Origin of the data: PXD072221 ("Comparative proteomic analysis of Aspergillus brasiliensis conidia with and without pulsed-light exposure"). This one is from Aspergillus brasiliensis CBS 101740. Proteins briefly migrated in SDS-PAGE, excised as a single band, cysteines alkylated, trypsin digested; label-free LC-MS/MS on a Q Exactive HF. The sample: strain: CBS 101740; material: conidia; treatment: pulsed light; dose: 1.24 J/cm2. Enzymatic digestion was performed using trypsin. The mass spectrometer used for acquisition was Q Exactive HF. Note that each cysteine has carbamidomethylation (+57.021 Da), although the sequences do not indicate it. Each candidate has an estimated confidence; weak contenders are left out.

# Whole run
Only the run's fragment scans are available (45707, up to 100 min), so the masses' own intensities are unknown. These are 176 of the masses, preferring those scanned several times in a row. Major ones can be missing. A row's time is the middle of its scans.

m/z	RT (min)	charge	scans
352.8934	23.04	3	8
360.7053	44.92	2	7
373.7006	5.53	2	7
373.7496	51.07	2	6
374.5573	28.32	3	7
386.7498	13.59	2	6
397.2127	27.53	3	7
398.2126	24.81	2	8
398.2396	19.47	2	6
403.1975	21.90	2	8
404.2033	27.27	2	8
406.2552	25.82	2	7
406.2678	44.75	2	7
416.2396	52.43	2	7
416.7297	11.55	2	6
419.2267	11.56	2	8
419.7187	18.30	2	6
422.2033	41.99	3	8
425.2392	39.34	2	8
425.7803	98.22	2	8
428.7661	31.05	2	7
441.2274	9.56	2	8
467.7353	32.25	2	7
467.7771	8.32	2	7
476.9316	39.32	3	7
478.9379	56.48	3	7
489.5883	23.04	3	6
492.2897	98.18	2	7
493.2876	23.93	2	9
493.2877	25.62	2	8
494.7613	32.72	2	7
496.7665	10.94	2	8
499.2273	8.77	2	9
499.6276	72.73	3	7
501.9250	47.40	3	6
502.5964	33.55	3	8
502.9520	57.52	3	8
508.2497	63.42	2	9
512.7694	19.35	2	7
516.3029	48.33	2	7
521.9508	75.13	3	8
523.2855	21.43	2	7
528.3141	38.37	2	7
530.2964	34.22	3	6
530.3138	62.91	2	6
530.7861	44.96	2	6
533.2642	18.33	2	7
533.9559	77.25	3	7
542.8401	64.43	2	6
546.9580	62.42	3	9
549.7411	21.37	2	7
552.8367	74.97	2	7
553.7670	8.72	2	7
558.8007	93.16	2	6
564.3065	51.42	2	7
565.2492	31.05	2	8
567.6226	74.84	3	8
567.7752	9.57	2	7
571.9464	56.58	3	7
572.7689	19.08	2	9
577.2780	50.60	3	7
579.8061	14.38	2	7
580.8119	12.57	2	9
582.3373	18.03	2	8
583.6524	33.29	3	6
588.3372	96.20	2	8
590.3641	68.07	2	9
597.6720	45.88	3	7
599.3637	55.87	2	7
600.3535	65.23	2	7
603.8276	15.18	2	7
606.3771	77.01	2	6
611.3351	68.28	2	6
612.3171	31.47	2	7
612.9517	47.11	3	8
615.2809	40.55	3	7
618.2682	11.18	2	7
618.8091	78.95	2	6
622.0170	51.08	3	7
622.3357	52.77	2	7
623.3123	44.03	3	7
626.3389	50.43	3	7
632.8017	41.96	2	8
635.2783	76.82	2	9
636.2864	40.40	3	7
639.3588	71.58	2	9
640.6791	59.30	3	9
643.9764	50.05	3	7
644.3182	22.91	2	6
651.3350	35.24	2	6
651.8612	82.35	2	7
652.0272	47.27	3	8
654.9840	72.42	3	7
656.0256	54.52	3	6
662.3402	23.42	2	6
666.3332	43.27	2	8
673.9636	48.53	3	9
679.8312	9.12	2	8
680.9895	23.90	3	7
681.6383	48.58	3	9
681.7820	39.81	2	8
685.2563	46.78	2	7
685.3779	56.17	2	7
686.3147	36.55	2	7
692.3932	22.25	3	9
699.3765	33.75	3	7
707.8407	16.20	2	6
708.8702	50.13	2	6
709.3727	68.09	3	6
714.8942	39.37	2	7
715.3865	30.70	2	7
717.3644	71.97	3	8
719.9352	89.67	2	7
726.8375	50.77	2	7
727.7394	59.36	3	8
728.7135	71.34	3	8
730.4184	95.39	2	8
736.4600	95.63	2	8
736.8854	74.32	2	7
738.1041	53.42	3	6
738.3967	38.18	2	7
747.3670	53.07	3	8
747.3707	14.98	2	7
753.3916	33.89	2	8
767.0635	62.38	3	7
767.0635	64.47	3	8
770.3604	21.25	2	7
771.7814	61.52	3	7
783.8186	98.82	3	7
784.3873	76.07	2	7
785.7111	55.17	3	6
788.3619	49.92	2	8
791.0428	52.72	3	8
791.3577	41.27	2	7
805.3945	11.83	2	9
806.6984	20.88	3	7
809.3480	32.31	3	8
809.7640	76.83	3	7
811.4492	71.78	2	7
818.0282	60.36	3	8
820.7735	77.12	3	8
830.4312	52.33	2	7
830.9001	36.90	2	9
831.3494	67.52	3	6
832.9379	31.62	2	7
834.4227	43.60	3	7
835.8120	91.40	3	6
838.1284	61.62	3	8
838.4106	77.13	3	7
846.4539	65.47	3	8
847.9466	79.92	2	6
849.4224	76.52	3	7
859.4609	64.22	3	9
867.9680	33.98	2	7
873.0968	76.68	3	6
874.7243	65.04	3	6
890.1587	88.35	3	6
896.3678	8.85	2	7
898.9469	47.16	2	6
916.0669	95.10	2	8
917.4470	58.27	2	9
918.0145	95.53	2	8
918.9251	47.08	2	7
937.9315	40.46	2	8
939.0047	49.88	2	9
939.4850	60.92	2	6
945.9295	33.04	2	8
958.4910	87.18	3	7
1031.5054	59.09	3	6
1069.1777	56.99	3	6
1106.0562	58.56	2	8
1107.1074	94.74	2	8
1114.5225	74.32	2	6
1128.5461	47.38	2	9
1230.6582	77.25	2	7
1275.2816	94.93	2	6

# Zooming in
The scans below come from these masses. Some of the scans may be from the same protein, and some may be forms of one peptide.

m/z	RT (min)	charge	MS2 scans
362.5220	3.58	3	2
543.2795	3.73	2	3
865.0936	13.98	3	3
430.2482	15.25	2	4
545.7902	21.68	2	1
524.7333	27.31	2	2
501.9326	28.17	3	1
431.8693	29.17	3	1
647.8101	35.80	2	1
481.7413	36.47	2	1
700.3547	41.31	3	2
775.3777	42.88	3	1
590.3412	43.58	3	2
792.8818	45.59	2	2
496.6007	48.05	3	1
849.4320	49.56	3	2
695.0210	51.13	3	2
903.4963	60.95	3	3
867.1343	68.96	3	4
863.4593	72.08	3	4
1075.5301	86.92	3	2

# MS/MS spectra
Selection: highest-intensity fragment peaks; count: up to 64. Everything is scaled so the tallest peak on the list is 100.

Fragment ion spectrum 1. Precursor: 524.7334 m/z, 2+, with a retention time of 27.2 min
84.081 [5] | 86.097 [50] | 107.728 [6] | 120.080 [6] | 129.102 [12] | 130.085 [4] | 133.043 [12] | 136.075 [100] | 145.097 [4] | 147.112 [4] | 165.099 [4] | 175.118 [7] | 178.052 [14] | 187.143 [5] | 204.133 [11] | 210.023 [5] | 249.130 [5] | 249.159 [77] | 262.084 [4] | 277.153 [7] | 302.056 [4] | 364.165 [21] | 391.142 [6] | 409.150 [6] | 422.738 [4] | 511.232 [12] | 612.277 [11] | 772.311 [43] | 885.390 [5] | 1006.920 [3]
Peak assignments:
- 84.081: Imm-K-NH3
- 86.097: Imm-L/I
- 120.080: Imm-F
- 129.102: y1-H2O+
- 130.085: y1-NH3+
- 133.043: Imm-C(cam)
- 136.075: Imm-Y
- 147.112: y1+
- 204.133: y2+
- 249.159: a2+
- 262.084: int CT
- 277.153: b2+
- 364.165: y3+
- 391.142: int CTF-H2O
- 409.150: int CTF
- 511.232: y4+
- 612.277: y5+
- 772.311: y6+
- 885.390: y7+
Matches:
* YICTFCGK	99%

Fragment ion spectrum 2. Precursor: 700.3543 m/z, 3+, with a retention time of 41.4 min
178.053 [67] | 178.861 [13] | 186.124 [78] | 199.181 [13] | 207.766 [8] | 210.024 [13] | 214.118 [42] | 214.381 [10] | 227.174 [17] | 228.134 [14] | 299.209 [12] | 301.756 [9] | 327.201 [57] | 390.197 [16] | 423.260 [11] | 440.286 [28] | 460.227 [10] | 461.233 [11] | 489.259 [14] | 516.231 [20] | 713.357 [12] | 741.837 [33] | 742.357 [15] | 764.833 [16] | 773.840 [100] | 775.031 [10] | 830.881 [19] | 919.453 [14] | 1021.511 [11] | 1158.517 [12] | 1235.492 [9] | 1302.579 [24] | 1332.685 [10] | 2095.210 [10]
Peak assignments:
- 186.124: a2+
- 199.181: int LL-CO
- 214.118: b2+
- 227.174: int LL
- 299.209: a3+
- 327.201: b3+
- 390.197: y3+
- 423.260: b4-NH3+
- 440.286: b4+
- 489.259: y4+
- 713.357: y6+
- 741.837: y15-CH4SO++
- 764.833: y15-H2O++
- 773.840: y15++
- 1158.517: y11+
- 1302.579: y13+
Matches:
* NVLLLPM[+15.9949]GSSTDAAHSVNEK	90%

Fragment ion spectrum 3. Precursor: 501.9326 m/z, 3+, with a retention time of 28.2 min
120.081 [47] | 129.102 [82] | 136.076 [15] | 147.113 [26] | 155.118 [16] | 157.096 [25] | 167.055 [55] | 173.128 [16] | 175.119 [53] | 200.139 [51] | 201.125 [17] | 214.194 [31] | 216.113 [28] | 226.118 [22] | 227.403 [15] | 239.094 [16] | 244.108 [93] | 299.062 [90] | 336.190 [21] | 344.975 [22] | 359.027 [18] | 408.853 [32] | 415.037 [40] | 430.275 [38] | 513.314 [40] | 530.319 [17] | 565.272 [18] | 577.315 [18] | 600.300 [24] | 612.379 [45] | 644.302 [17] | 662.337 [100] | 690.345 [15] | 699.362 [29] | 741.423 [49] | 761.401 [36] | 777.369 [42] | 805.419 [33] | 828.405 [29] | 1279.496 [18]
Peak assignments:
- 175.119: y1+
- 430.275: y4+
- 513.314: y5-CH4SO+
- 577.315: y5+
- 600.300: b6+
- 612.379: y6-CH4SO+
- 699.362: b7+
- 741.423: y7-CH4SO+
- 805.419: y7+
- 828.405: b8+
Matches:
* TGKTDPVEVM[+15.9949]AALR	90%

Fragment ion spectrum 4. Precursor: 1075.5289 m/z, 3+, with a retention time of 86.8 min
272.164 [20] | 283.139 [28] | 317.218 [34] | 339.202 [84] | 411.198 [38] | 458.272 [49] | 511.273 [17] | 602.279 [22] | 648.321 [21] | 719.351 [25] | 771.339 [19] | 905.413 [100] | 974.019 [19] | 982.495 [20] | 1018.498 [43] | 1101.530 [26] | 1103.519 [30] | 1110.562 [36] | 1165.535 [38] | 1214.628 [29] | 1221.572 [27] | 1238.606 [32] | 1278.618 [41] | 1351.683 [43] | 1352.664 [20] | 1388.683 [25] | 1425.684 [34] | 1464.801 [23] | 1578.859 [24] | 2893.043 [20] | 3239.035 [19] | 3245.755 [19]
Peak assignments:
- 283.139: int PNA
- 317.218: y3+
- 339.202: int PLQ
- 411.198: int PNAQ
- 602.279: int PEFID
- 648.321: y6+
- 719.351: y7+
- 905.413: y9+
- 1018.498: y10+
- 1101.530: y11-CH4SO+
- 1165.535: y11+
- 1214.628: y12-CH4SO+
- 1278.618: y12+
- 1388.683: b11+
- 1425.684: y13+
Matches:
* WVPLQPEFIDYPNAQFLM[+15.9949]IGEATDDLGK as its M+1 isotope	90%

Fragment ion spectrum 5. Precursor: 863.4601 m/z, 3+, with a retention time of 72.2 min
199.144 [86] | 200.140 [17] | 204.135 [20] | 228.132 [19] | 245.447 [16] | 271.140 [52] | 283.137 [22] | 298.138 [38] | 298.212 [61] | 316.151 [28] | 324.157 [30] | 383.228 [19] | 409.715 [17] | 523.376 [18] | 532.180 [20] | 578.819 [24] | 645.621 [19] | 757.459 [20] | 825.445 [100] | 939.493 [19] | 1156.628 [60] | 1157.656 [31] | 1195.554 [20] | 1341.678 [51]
Peak assignments:
- 204.135: y2+
- 298.138: b3-H2O+
- 316.151: b3+
- 324.157: int PPE
- 383.228: int APTL
- 578.819: y11++
- 825.445: b8+
- 939.493: b9+
- 1156.628: y11+
Matches:
* ESVIIDPANPPEVAPTLQSQINAGK	60%

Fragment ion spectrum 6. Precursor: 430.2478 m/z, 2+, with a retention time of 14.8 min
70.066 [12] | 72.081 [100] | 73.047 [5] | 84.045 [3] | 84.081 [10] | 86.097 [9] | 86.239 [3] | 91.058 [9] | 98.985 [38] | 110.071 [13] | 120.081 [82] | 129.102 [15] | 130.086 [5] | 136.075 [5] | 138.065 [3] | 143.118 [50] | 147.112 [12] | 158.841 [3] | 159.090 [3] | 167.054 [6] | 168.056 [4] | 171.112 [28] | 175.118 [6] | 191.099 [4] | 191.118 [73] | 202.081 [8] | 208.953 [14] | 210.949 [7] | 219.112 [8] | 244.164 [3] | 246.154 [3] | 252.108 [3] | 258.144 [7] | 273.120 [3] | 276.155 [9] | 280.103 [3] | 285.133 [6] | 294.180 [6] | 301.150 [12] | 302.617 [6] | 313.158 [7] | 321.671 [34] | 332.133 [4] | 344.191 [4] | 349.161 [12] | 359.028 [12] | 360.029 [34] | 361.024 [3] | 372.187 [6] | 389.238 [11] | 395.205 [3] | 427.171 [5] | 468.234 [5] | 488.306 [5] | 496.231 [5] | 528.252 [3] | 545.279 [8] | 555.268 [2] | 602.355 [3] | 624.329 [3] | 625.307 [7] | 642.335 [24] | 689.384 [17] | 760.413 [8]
Peak assignments:
- 72.081: Imm-V
- 84.045: Imm-E-H2O
- 84.081: Imm-K-NH3
- 86.097: Imm-L/I
- 129.102: y1-H2O+
- 130.086: y1-NH3+
- 143.118: a2+
- 147.112: y1+
- 171.112: b2+
- 258.144: b3+
- 273.120: int ASN
- 276.155: y2+
- 301.150: int SNV
- 344.191: a4+
- 372.187: b4+
- 389.238: y3+
- 488.306: y4+
- 602.355: y5+
- 689.384: y6+
- 760.413: y7+
Matches:
* VASNVLEK	99%

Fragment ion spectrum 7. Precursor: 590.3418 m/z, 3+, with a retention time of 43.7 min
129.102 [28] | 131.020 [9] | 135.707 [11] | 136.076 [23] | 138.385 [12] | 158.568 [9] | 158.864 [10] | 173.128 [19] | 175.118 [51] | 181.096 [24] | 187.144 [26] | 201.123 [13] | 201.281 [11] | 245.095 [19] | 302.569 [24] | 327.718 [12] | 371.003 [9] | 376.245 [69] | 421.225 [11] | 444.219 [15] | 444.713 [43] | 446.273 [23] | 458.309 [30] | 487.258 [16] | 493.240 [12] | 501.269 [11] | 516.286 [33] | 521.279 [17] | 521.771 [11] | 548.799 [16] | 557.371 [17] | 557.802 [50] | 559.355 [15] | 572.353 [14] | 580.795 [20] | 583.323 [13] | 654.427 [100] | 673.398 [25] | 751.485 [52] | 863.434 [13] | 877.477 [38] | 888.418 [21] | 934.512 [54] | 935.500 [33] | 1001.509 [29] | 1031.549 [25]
Peak assignments:
- 175.118: y1+
- 327.718: y6++
- 376.245: y7++
- 444.219: b8-H2O++
- 444.713: b8-NH3++
- 458.309: y4+
- 557.371: y5+
- 654.427: y6+
- 751.485: y7+
- 888.418: b8-NH3+
- 1001.509: b9-NH3+
Matches:
* QPGKEHLDLPPVVLAR	90%

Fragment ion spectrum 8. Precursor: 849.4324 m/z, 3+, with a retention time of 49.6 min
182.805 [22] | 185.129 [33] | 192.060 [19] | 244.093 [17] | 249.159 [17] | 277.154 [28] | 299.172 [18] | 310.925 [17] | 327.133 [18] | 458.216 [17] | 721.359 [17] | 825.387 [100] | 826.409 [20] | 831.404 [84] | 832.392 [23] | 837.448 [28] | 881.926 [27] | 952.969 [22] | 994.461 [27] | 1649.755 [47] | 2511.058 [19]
Peak assignments:
- 185.129: b2+
- 244.093: int NE
- 299.172: b3+
- 825.387: y14++
- 831.404: y7+
- 881.926: y15++
- 952.969: y17++
- 994.461: y8+
- 1649.755: y14+
Matches:
* ALNETLAALPDDTKVYPGHEYTK	90%

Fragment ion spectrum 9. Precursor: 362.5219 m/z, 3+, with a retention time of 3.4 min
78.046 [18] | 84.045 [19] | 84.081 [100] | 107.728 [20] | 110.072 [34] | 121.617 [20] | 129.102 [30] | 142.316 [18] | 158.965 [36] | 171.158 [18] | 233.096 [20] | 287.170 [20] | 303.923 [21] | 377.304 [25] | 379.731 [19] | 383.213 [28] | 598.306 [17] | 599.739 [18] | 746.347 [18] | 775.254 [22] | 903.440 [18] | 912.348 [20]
Peak assignments:
- 84.045: Imm-E-H2O
- 84.081: Imm-K-NH3
- 110.072: Imm-H
- 383.213: y3+
- 598.306: y5+
Matches:
* KMEVSQHAR	90%

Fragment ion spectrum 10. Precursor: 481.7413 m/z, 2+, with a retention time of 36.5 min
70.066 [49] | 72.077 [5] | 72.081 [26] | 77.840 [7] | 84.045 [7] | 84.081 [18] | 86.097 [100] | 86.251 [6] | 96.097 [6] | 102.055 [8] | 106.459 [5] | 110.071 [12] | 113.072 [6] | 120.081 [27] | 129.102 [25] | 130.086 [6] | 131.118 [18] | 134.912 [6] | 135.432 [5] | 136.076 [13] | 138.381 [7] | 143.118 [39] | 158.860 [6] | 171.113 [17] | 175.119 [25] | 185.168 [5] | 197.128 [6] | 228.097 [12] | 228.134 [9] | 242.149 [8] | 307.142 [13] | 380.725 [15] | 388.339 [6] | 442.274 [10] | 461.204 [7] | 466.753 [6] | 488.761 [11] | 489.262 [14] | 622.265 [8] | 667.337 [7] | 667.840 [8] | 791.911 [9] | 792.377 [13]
Peak assignments:
- 72.081: Imm-V
- 84.045: Imm-E-H2O
- 84.081: Imm-K-NH3
- 86.097: Imm-L/I
- 102.055: Imm-E
- 129.102: y1-H2O+
- 130.086: y1-NH3+
- 143.118: a2+
- 171.113: b2+
- 228.134: b3+
- 307.142: y2+
- 622.265: y4+
- 792.377: y6+
Matches:
* AVGIWECK	60%

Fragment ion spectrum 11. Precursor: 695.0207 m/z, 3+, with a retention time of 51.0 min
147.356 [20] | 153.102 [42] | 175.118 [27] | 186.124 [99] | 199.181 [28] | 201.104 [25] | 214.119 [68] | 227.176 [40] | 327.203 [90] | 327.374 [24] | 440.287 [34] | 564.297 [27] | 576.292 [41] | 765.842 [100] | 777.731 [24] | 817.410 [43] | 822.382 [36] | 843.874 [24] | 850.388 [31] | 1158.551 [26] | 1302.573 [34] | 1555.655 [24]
Compared with scan 2, this peptide measures about 16.00 Da lighter. Shared peaks include that scan's b2+, b3+, b4+ and y13+. Moved by the same mass, divided by the ion's charge: scan 2's y15++ to 765.842.
Peak assignments:
- 186.124: a2+
- 199.181: int LL-CO
- 214.119: b2+
- 227.176: int LL
- 327.203: b3+
- 440.287: b4+
- 576.292: y5+
- 765.842: y15++
- 822.382: y16++
- 1158.551: y11+
- 1302.573: y13+
Matches:
* NVLLLPMGSSTDAAHSVNEK	90%

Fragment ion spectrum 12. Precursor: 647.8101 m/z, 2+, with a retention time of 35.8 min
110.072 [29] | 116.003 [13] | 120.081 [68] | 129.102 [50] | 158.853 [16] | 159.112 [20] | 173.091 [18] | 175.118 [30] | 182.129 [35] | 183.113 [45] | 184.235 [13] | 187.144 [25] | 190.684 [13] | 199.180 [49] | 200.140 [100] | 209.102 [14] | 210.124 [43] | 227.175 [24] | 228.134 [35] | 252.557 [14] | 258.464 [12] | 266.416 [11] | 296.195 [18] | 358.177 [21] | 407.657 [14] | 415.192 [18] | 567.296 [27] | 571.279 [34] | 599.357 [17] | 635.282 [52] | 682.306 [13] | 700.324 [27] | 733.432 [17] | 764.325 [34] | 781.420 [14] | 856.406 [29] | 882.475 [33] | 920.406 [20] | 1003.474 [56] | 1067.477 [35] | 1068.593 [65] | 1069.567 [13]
Peak assignments:
- 120.081: Imm-F
- 175.118: y1+
- 200.140: a2+
- 210.124: b2-H2O+
- 228.134: b2+
- 358.177: b3-NH3+
- 415.192: b4-NH3+
- 571.279: y5-CH4SO+
- 635.282: y5+
- 700.324: y6-CH4SO+
- 764.325: y6+
- 920.406: y8+
- 1067.477: y9+
Matches:
* QVFGVEPDM[+15.9949]TR	99%

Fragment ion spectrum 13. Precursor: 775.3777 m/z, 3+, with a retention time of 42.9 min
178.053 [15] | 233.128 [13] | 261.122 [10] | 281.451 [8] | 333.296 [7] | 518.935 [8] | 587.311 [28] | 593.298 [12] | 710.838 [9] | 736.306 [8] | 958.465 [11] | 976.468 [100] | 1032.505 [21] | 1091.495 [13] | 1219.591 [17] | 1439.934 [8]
Peak assignments:
- 233.128: a2+
- 261.122: b2+
- 587.311: y5+
- 958.465: y8-H2O+
- 976.468: y8+
- 1032.505: y18++
- 1091.495: y9+
- 1219.591: y10+
Matches:
* YPGPSYAQIQKDPEYPESVR	90%

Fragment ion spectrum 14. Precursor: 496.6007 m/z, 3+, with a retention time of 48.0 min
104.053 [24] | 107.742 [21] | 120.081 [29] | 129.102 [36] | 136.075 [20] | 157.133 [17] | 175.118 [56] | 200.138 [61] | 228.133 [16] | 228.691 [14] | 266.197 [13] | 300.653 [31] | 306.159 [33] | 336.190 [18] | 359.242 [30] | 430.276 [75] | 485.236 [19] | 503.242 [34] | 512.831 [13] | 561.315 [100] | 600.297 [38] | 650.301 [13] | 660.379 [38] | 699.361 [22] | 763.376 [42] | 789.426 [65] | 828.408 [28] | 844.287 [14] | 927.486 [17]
Compared with scan 3, the neutral mass is about 16.00 Da lighter. Recurring here: that scan's b6+, b7+, b8+, y1+ and y4+. Shifted by that mass: scan 3's y5+ to 561.315, y7+ to 789.426.
Peak assignments:
- 104.053: Imm-M
- 175.118: y1+
- 300.653: b6++
- 359.242: y3+
- 430.276: y4+
- 485.236: b5-H2O+
- 503.242: b5+
- 561.315: y5+
- 600.297: b6+
- 660.379: y6+
- 699.361: b7+
- 789.426: y7+
- 828.408: b8+
Matches:
* TGKTDPVEVMAALR	99%

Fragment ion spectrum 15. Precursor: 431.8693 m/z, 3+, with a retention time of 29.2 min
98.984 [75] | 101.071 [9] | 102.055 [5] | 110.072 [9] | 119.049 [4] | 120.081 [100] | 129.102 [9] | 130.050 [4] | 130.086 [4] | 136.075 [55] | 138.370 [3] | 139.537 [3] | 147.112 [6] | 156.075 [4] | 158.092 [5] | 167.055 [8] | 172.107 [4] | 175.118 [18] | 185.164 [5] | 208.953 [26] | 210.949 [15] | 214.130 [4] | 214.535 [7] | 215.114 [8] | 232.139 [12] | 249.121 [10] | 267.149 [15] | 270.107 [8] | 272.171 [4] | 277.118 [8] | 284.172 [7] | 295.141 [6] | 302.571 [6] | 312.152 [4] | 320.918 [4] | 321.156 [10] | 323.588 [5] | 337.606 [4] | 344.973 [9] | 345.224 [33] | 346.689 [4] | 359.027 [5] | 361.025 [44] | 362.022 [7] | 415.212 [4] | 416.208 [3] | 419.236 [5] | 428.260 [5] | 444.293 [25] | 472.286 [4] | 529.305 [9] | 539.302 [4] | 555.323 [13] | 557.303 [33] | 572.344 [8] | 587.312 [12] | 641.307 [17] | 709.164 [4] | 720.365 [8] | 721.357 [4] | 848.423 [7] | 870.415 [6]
Peak assignments:
- 102.055: Imm-E
- 110.072: Imm-H
- 120.081: Imm-F
- 129.102: y1-H2O+
- 130.086: y1-NH3+
- 147.112: y1+
- 267.149: a2+
- 284.172: y2+
- 295.141: b2+
- 312.152: y5-H2O++
- 321.156: y5++
- 415.212: y3+
- 641.307: y5+
- 870.415: y8+
Matches:
* FFEGTAPEMHK	99%

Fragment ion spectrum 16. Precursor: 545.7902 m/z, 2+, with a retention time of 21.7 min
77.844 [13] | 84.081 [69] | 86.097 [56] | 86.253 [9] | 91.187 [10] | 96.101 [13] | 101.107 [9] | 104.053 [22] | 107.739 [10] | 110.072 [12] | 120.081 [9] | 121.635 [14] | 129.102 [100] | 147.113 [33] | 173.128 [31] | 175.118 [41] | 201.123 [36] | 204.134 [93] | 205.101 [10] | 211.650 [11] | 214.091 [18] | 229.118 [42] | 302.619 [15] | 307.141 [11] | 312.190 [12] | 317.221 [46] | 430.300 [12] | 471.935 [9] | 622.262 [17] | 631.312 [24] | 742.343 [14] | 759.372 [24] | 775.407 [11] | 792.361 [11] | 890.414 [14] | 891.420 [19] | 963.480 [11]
Peak assignments:
- 84.081: Imm-K-NH3
- 86.097: Imm-L/I
- 101.107: a1+
- 129.102: y1-H2O+
- 147.113: y1+
- 307.141: y2+
- 622.262: y4+
- 792.361: y6+
Matches:
* KAVGIWECK	98%

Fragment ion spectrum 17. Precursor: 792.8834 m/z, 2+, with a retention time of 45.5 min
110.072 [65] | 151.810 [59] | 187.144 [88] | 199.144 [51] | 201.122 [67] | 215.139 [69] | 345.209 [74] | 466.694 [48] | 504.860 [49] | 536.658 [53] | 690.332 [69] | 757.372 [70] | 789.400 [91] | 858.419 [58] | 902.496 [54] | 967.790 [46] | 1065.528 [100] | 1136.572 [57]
Peak assignments:
- 345.209: y3+
- 690.332: y6+
- 789.400: y7+
- 902.496: y8+
- 1065.528: y9+
- 1136.572: y10+
Matches:
* GNNYAYLVTDEPTK	90%

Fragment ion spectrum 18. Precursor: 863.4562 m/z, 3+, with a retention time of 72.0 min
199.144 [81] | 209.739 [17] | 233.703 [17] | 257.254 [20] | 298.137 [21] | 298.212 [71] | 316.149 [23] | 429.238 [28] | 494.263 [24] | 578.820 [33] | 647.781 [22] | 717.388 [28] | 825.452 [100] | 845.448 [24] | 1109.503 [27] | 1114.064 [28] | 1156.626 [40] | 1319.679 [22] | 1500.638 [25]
Peak assignments:
- 298.137: b3-H2O+
- 316.149: b3+
- 429.238: b4+
- 494.263: int PPEVA
- 578.820: y11++
- 717.388: y7+
- 825.452: b8+
- 845.448: y8+
- 1156.626: y11+
Matches:
* ESVIIDPANPPEVAPTLQSQINAGK	90%

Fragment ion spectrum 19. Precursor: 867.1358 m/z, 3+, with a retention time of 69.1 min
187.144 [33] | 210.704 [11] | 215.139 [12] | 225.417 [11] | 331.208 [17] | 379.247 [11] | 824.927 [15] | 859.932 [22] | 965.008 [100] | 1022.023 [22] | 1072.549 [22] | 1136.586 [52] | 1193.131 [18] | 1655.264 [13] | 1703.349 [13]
Peak assignments:
- 187.144: a2+
- 215.139: b2+
- 331.208: y3+
- 859.932: y17++
- 965.008: y19++
- 1022.023: y20++
- 1072.549: y21++
- 1136.586: y23++
- 1193.131: y24++
Matches:
* TILGATNPLASAPGTIRGDYAIDVGR	90%

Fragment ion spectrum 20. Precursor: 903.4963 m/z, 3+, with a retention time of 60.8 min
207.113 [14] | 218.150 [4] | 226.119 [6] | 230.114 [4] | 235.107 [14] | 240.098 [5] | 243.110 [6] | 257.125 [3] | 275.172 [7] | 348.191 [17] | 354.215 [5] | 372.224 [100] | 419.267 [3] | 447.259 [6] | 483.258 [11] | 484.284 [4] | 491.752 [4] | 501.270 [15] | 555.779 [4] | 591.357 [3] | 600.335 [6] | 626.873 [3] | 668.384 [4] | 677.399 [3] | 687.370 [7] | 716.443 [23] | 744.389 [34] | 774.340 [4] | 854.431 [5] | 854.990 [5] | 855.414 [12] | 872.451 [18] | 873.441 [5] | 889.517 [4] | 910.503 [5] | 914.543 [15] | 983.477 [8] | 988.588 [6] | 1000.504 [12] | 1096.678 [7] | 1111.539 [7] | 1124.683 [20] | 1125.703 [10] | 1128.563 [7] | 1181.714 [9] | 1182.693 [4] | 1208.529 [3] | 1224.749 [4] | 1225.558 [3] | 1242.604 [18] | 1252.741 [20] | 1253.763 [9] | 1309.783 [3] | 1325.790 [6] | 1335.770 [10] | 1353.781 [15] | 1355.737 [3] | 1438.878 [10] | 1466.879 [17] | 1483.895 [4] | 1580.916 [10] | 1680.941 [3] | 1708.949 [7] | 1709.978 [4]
Peak assignments:
- 207.113: a2+
- 218.150: y2+
- 226.119: int PGA
- 230.114: int GAT
- 235.107: b2+
- 243.110: int NQ
- 257.125: int QQ
- 275.172: y3+
- 348.191: b3+
- 354.215: y4-H2O+
- 372.224: y4+
- 419.267: a4+
- 447.259: b4+
- 483.258: y5-H2O+
- 491.752: y10-H2O++
- 501.270: y5+
- 555.779: y11-H2O++
- 591.357: b11++
- 600.335: y6+
- 626.873: b12++
- 668.384: b13-H2O++
- 677.399: b13++
- 687.370: y7+
- 716.443: b6+
- 744.389: y8+
- 854.431: y9-H2O+
- 854.990: b16++
- 855.414: y9-NH3+
- 872.451: y9+
- 910.503: b17-NH3++
- 914.543: b8+
- 983.477: y10-NH3+
- 1000.504: y10+
- 1111.539: y11-NH3+
- 1124.683: b10+
- 1128.563: y11+
- 1181.714: b11+
- 1224.749: a12+
- 1242.604: y12+
- 1252.741: b12+
- 1325.790: a13+
- 1335.770: b13-H2O+
- 1353.781: b13+
- 1438.878: a14+
- 1466.879: b14+
- 1580.916: b15+
Matches:
* SFLVLRPTPIGATLNQQQGSVEPGAK	99%

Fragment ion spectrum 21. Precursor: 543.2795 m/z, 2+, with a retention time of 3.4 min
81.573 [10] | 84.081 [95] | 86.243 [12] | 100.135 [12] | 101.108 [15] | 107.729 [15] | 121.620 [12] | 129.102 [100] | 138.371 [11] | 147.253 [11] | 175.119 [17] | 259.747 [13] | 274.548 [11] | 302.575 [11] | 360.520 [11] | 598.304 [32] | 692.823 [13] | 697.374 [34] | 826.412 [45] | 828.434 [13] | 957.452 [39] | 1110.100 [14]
Peak assignments:
- 84.081: Imm-K-NH3
- 101.108: a1+
- 175.119: y1+
- 598.304: y5+
- 697.374: y6+
- 826.412: y7+
- 957.452: y8+
Matches:
* KMEVSQHAR	99%

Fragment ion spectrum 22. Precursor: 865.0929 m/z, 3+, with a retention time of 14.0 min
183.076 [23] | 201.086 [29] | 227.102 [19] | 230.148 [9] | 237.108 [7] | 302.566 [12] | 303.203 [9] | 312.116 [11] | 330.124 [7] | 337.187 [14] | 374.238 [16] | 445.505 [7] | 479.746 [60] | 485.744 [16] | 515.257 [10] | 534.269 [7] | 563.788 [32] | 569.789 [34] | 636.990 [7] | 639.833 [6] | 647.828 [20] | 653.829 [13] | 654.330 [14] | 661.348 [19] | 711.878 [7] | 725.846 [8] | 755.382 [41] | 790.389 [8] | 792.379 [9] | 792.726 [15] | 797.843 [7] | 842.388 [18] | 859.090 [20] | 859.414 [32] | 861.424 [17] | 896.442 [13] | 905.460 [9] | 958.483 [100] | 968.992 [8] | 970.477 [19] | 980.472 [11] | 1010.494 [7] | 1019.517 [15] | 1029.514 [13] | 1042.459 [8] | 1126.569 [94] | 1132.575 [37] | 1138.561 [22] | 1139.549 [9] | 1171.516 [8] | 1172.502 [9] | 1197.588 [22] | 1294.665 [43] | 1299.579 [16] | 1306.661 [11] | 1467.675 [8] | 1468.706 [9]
Peak assignments:
- 183.076: b2-H2O+
- 201.086: b2+
- 227.102: int EP
- 230.148: int TK
- 303.203: y3+
- 312.116: b3-H2O+
- 330.124: b3+
- 337.187: int PAPA
- 374.238: y4+
- 479.746: y10++
- 515.257: y11++
- 563.788: y12++
- 647.828: y14++
- 661.348: y7+
- 711.878: y15++
- 725.846: b13-NH3++
- 755.382: y22+++
- 790.389: y8+
- 859.090: prec-H2O+++
- 859.414: prec-NH3+++
- 861.424: y9+
- 896.442: y18-NH3++
- 958.483: y10+
- 968.992: y19++
- 1019.517: y20++
- 1029.514: y11+
- 1042.459: b9+
- 1126.569: y12+
- 1132.575: y22++
- 1171.516: b10+
- 1197.588: y13+
- 1294.665: y14+
- 1299.579: b11+
- 1467.675: b13+
Matches:
* EAEPETKQEEKPAPAPAEGTEAGVK	99%

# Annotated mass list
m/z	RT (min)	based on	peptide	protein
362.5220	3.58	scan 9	KMEVSQHAR	Ribosomal protein L37ae (A0A1L9U682)
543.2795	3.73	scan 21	KMEVSQHAR	Ribosomal protein L37ae (A0A1L9U682)
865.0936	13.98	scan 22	EAEPETKQEEKPAPAPAEGTEAGVK	BTB domain transcription factor (A0A1L9UKB6)
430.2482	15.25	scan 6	VASNVLEK	BTB domain transcription factor (A0A1L9UKB6)
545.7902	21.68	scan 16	KAVGIWECK	Ribosomal protein L37ae (A0A1L9U682)
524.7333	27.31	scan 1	YICTFCGK	Ribosomal protein L37ae (A0A1L9U682)
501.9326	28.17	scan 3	TGKTDPVEVM[+15.9949]AALR	hydroxyacylglutathione hydrolase (A0A1L9V054)
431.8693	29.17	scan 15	FFEGTAPEMHK	hydroxyacylglutathione hydrolase (A0A1L9V054)
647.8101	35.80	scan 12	QVFGVEPDM[+15.9949]TR	Peptidase M20 dimerisation domain-containing protein (A0A1L9V3I0)
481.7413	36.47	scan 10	AVGIWECK (uncertain)	Ribosomal protein L37ae (A0A1L9U682), if the peptide is right
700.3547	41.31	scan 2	NVLLLPM[+15.9949]GSSTDAAHSVNEK	Peptidase M20 dimerisation domain-containing protein (A0A1L9V3I0)
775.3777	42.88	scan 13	YPGPSYAQIQKDPEYPESVR	BTB domain transcription factor (A0A1L9UKB6)
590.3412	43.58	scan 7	QPGKEHLDLPPVVLAR	Peptidase M20 dimerisation domain-containing protein (A0A1L9V3I0)
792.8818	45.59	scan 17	GNNYAYLVTDEPTK	hydroxyacylglutathione hydrolase (A0A1L9V054)
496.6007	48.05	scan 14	TGKTDPVEVMAALR	hydroxyacylglutathione hydrolase (A0A1L9V054)
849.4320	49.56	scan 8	ALNETLAALPDDTKVYPGHEYTK	hydroxyacylglutathione hydrolase (A0A1L9V054)
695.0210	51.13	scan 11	NVLLLPMGSSTDAAHSVNEK	Peptidase M20 dimerisation domain-containing protein (A0A1L9V3I0)
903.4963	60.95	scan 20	SFLVLRPTPIGATLNQQQGSVEPGAK	BTB domain transcription factor (A0A1L9UKB6)
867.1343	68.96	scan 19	TILGATNPLASAPGTIRGDYAIDVGR	Nucleoside diphosphate kinase (A0A1L9UCF2)
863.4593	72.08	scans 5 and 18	ESVIIDPANPPEVAPTLQSQINAGK	hydroxyacylglutathione hydrolase (A0A1L9V054)
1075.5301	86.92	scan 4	WVPLQPEFIDYPNAQFLM[+15.9949]IGEATDDLGK as its M+1 isotope	BTB domain transcription factor (A0A1L9UKB6)

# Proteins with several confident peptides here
- Scans 1, 9, 16 and 21: 3 peptides of Ribosomal protein L37ae (ASPBRDRAFT_200346, A0A1L9U682). These scans cover residues 28-44 and 50-58 of its 92 residues. Scan 10 may belong here too.
- Scans 2, 7, 11 and 12: 3 peptides of Peptidase M20 dimerisation domain-containing protein (ASPBRDRAFT_37634, A0A1L9V3I0). These scans cover residues 68-83, 403-413 and 431-450 of its 477 residues.
- Scans 3, 8, 14, 15, 17 and 18: 5 peptides of hydroxyacylglutathione hydrolase (ASPBRDRAFT_202333, A0A1L9V054). These scans cover residues 410-448, 545-578 and 633-646 of its 652 residues. Scan 5 may belong here too.
- Scans 4, 6, 13, 20 and 22: 5 peptides of BTB domain transcription factor (ASPBRDRAFT_178093, A0A1L9UKB6). These scans cover residues 335-359, 368-375, 400-425, 534-553 and 561-588 of its 649 residues.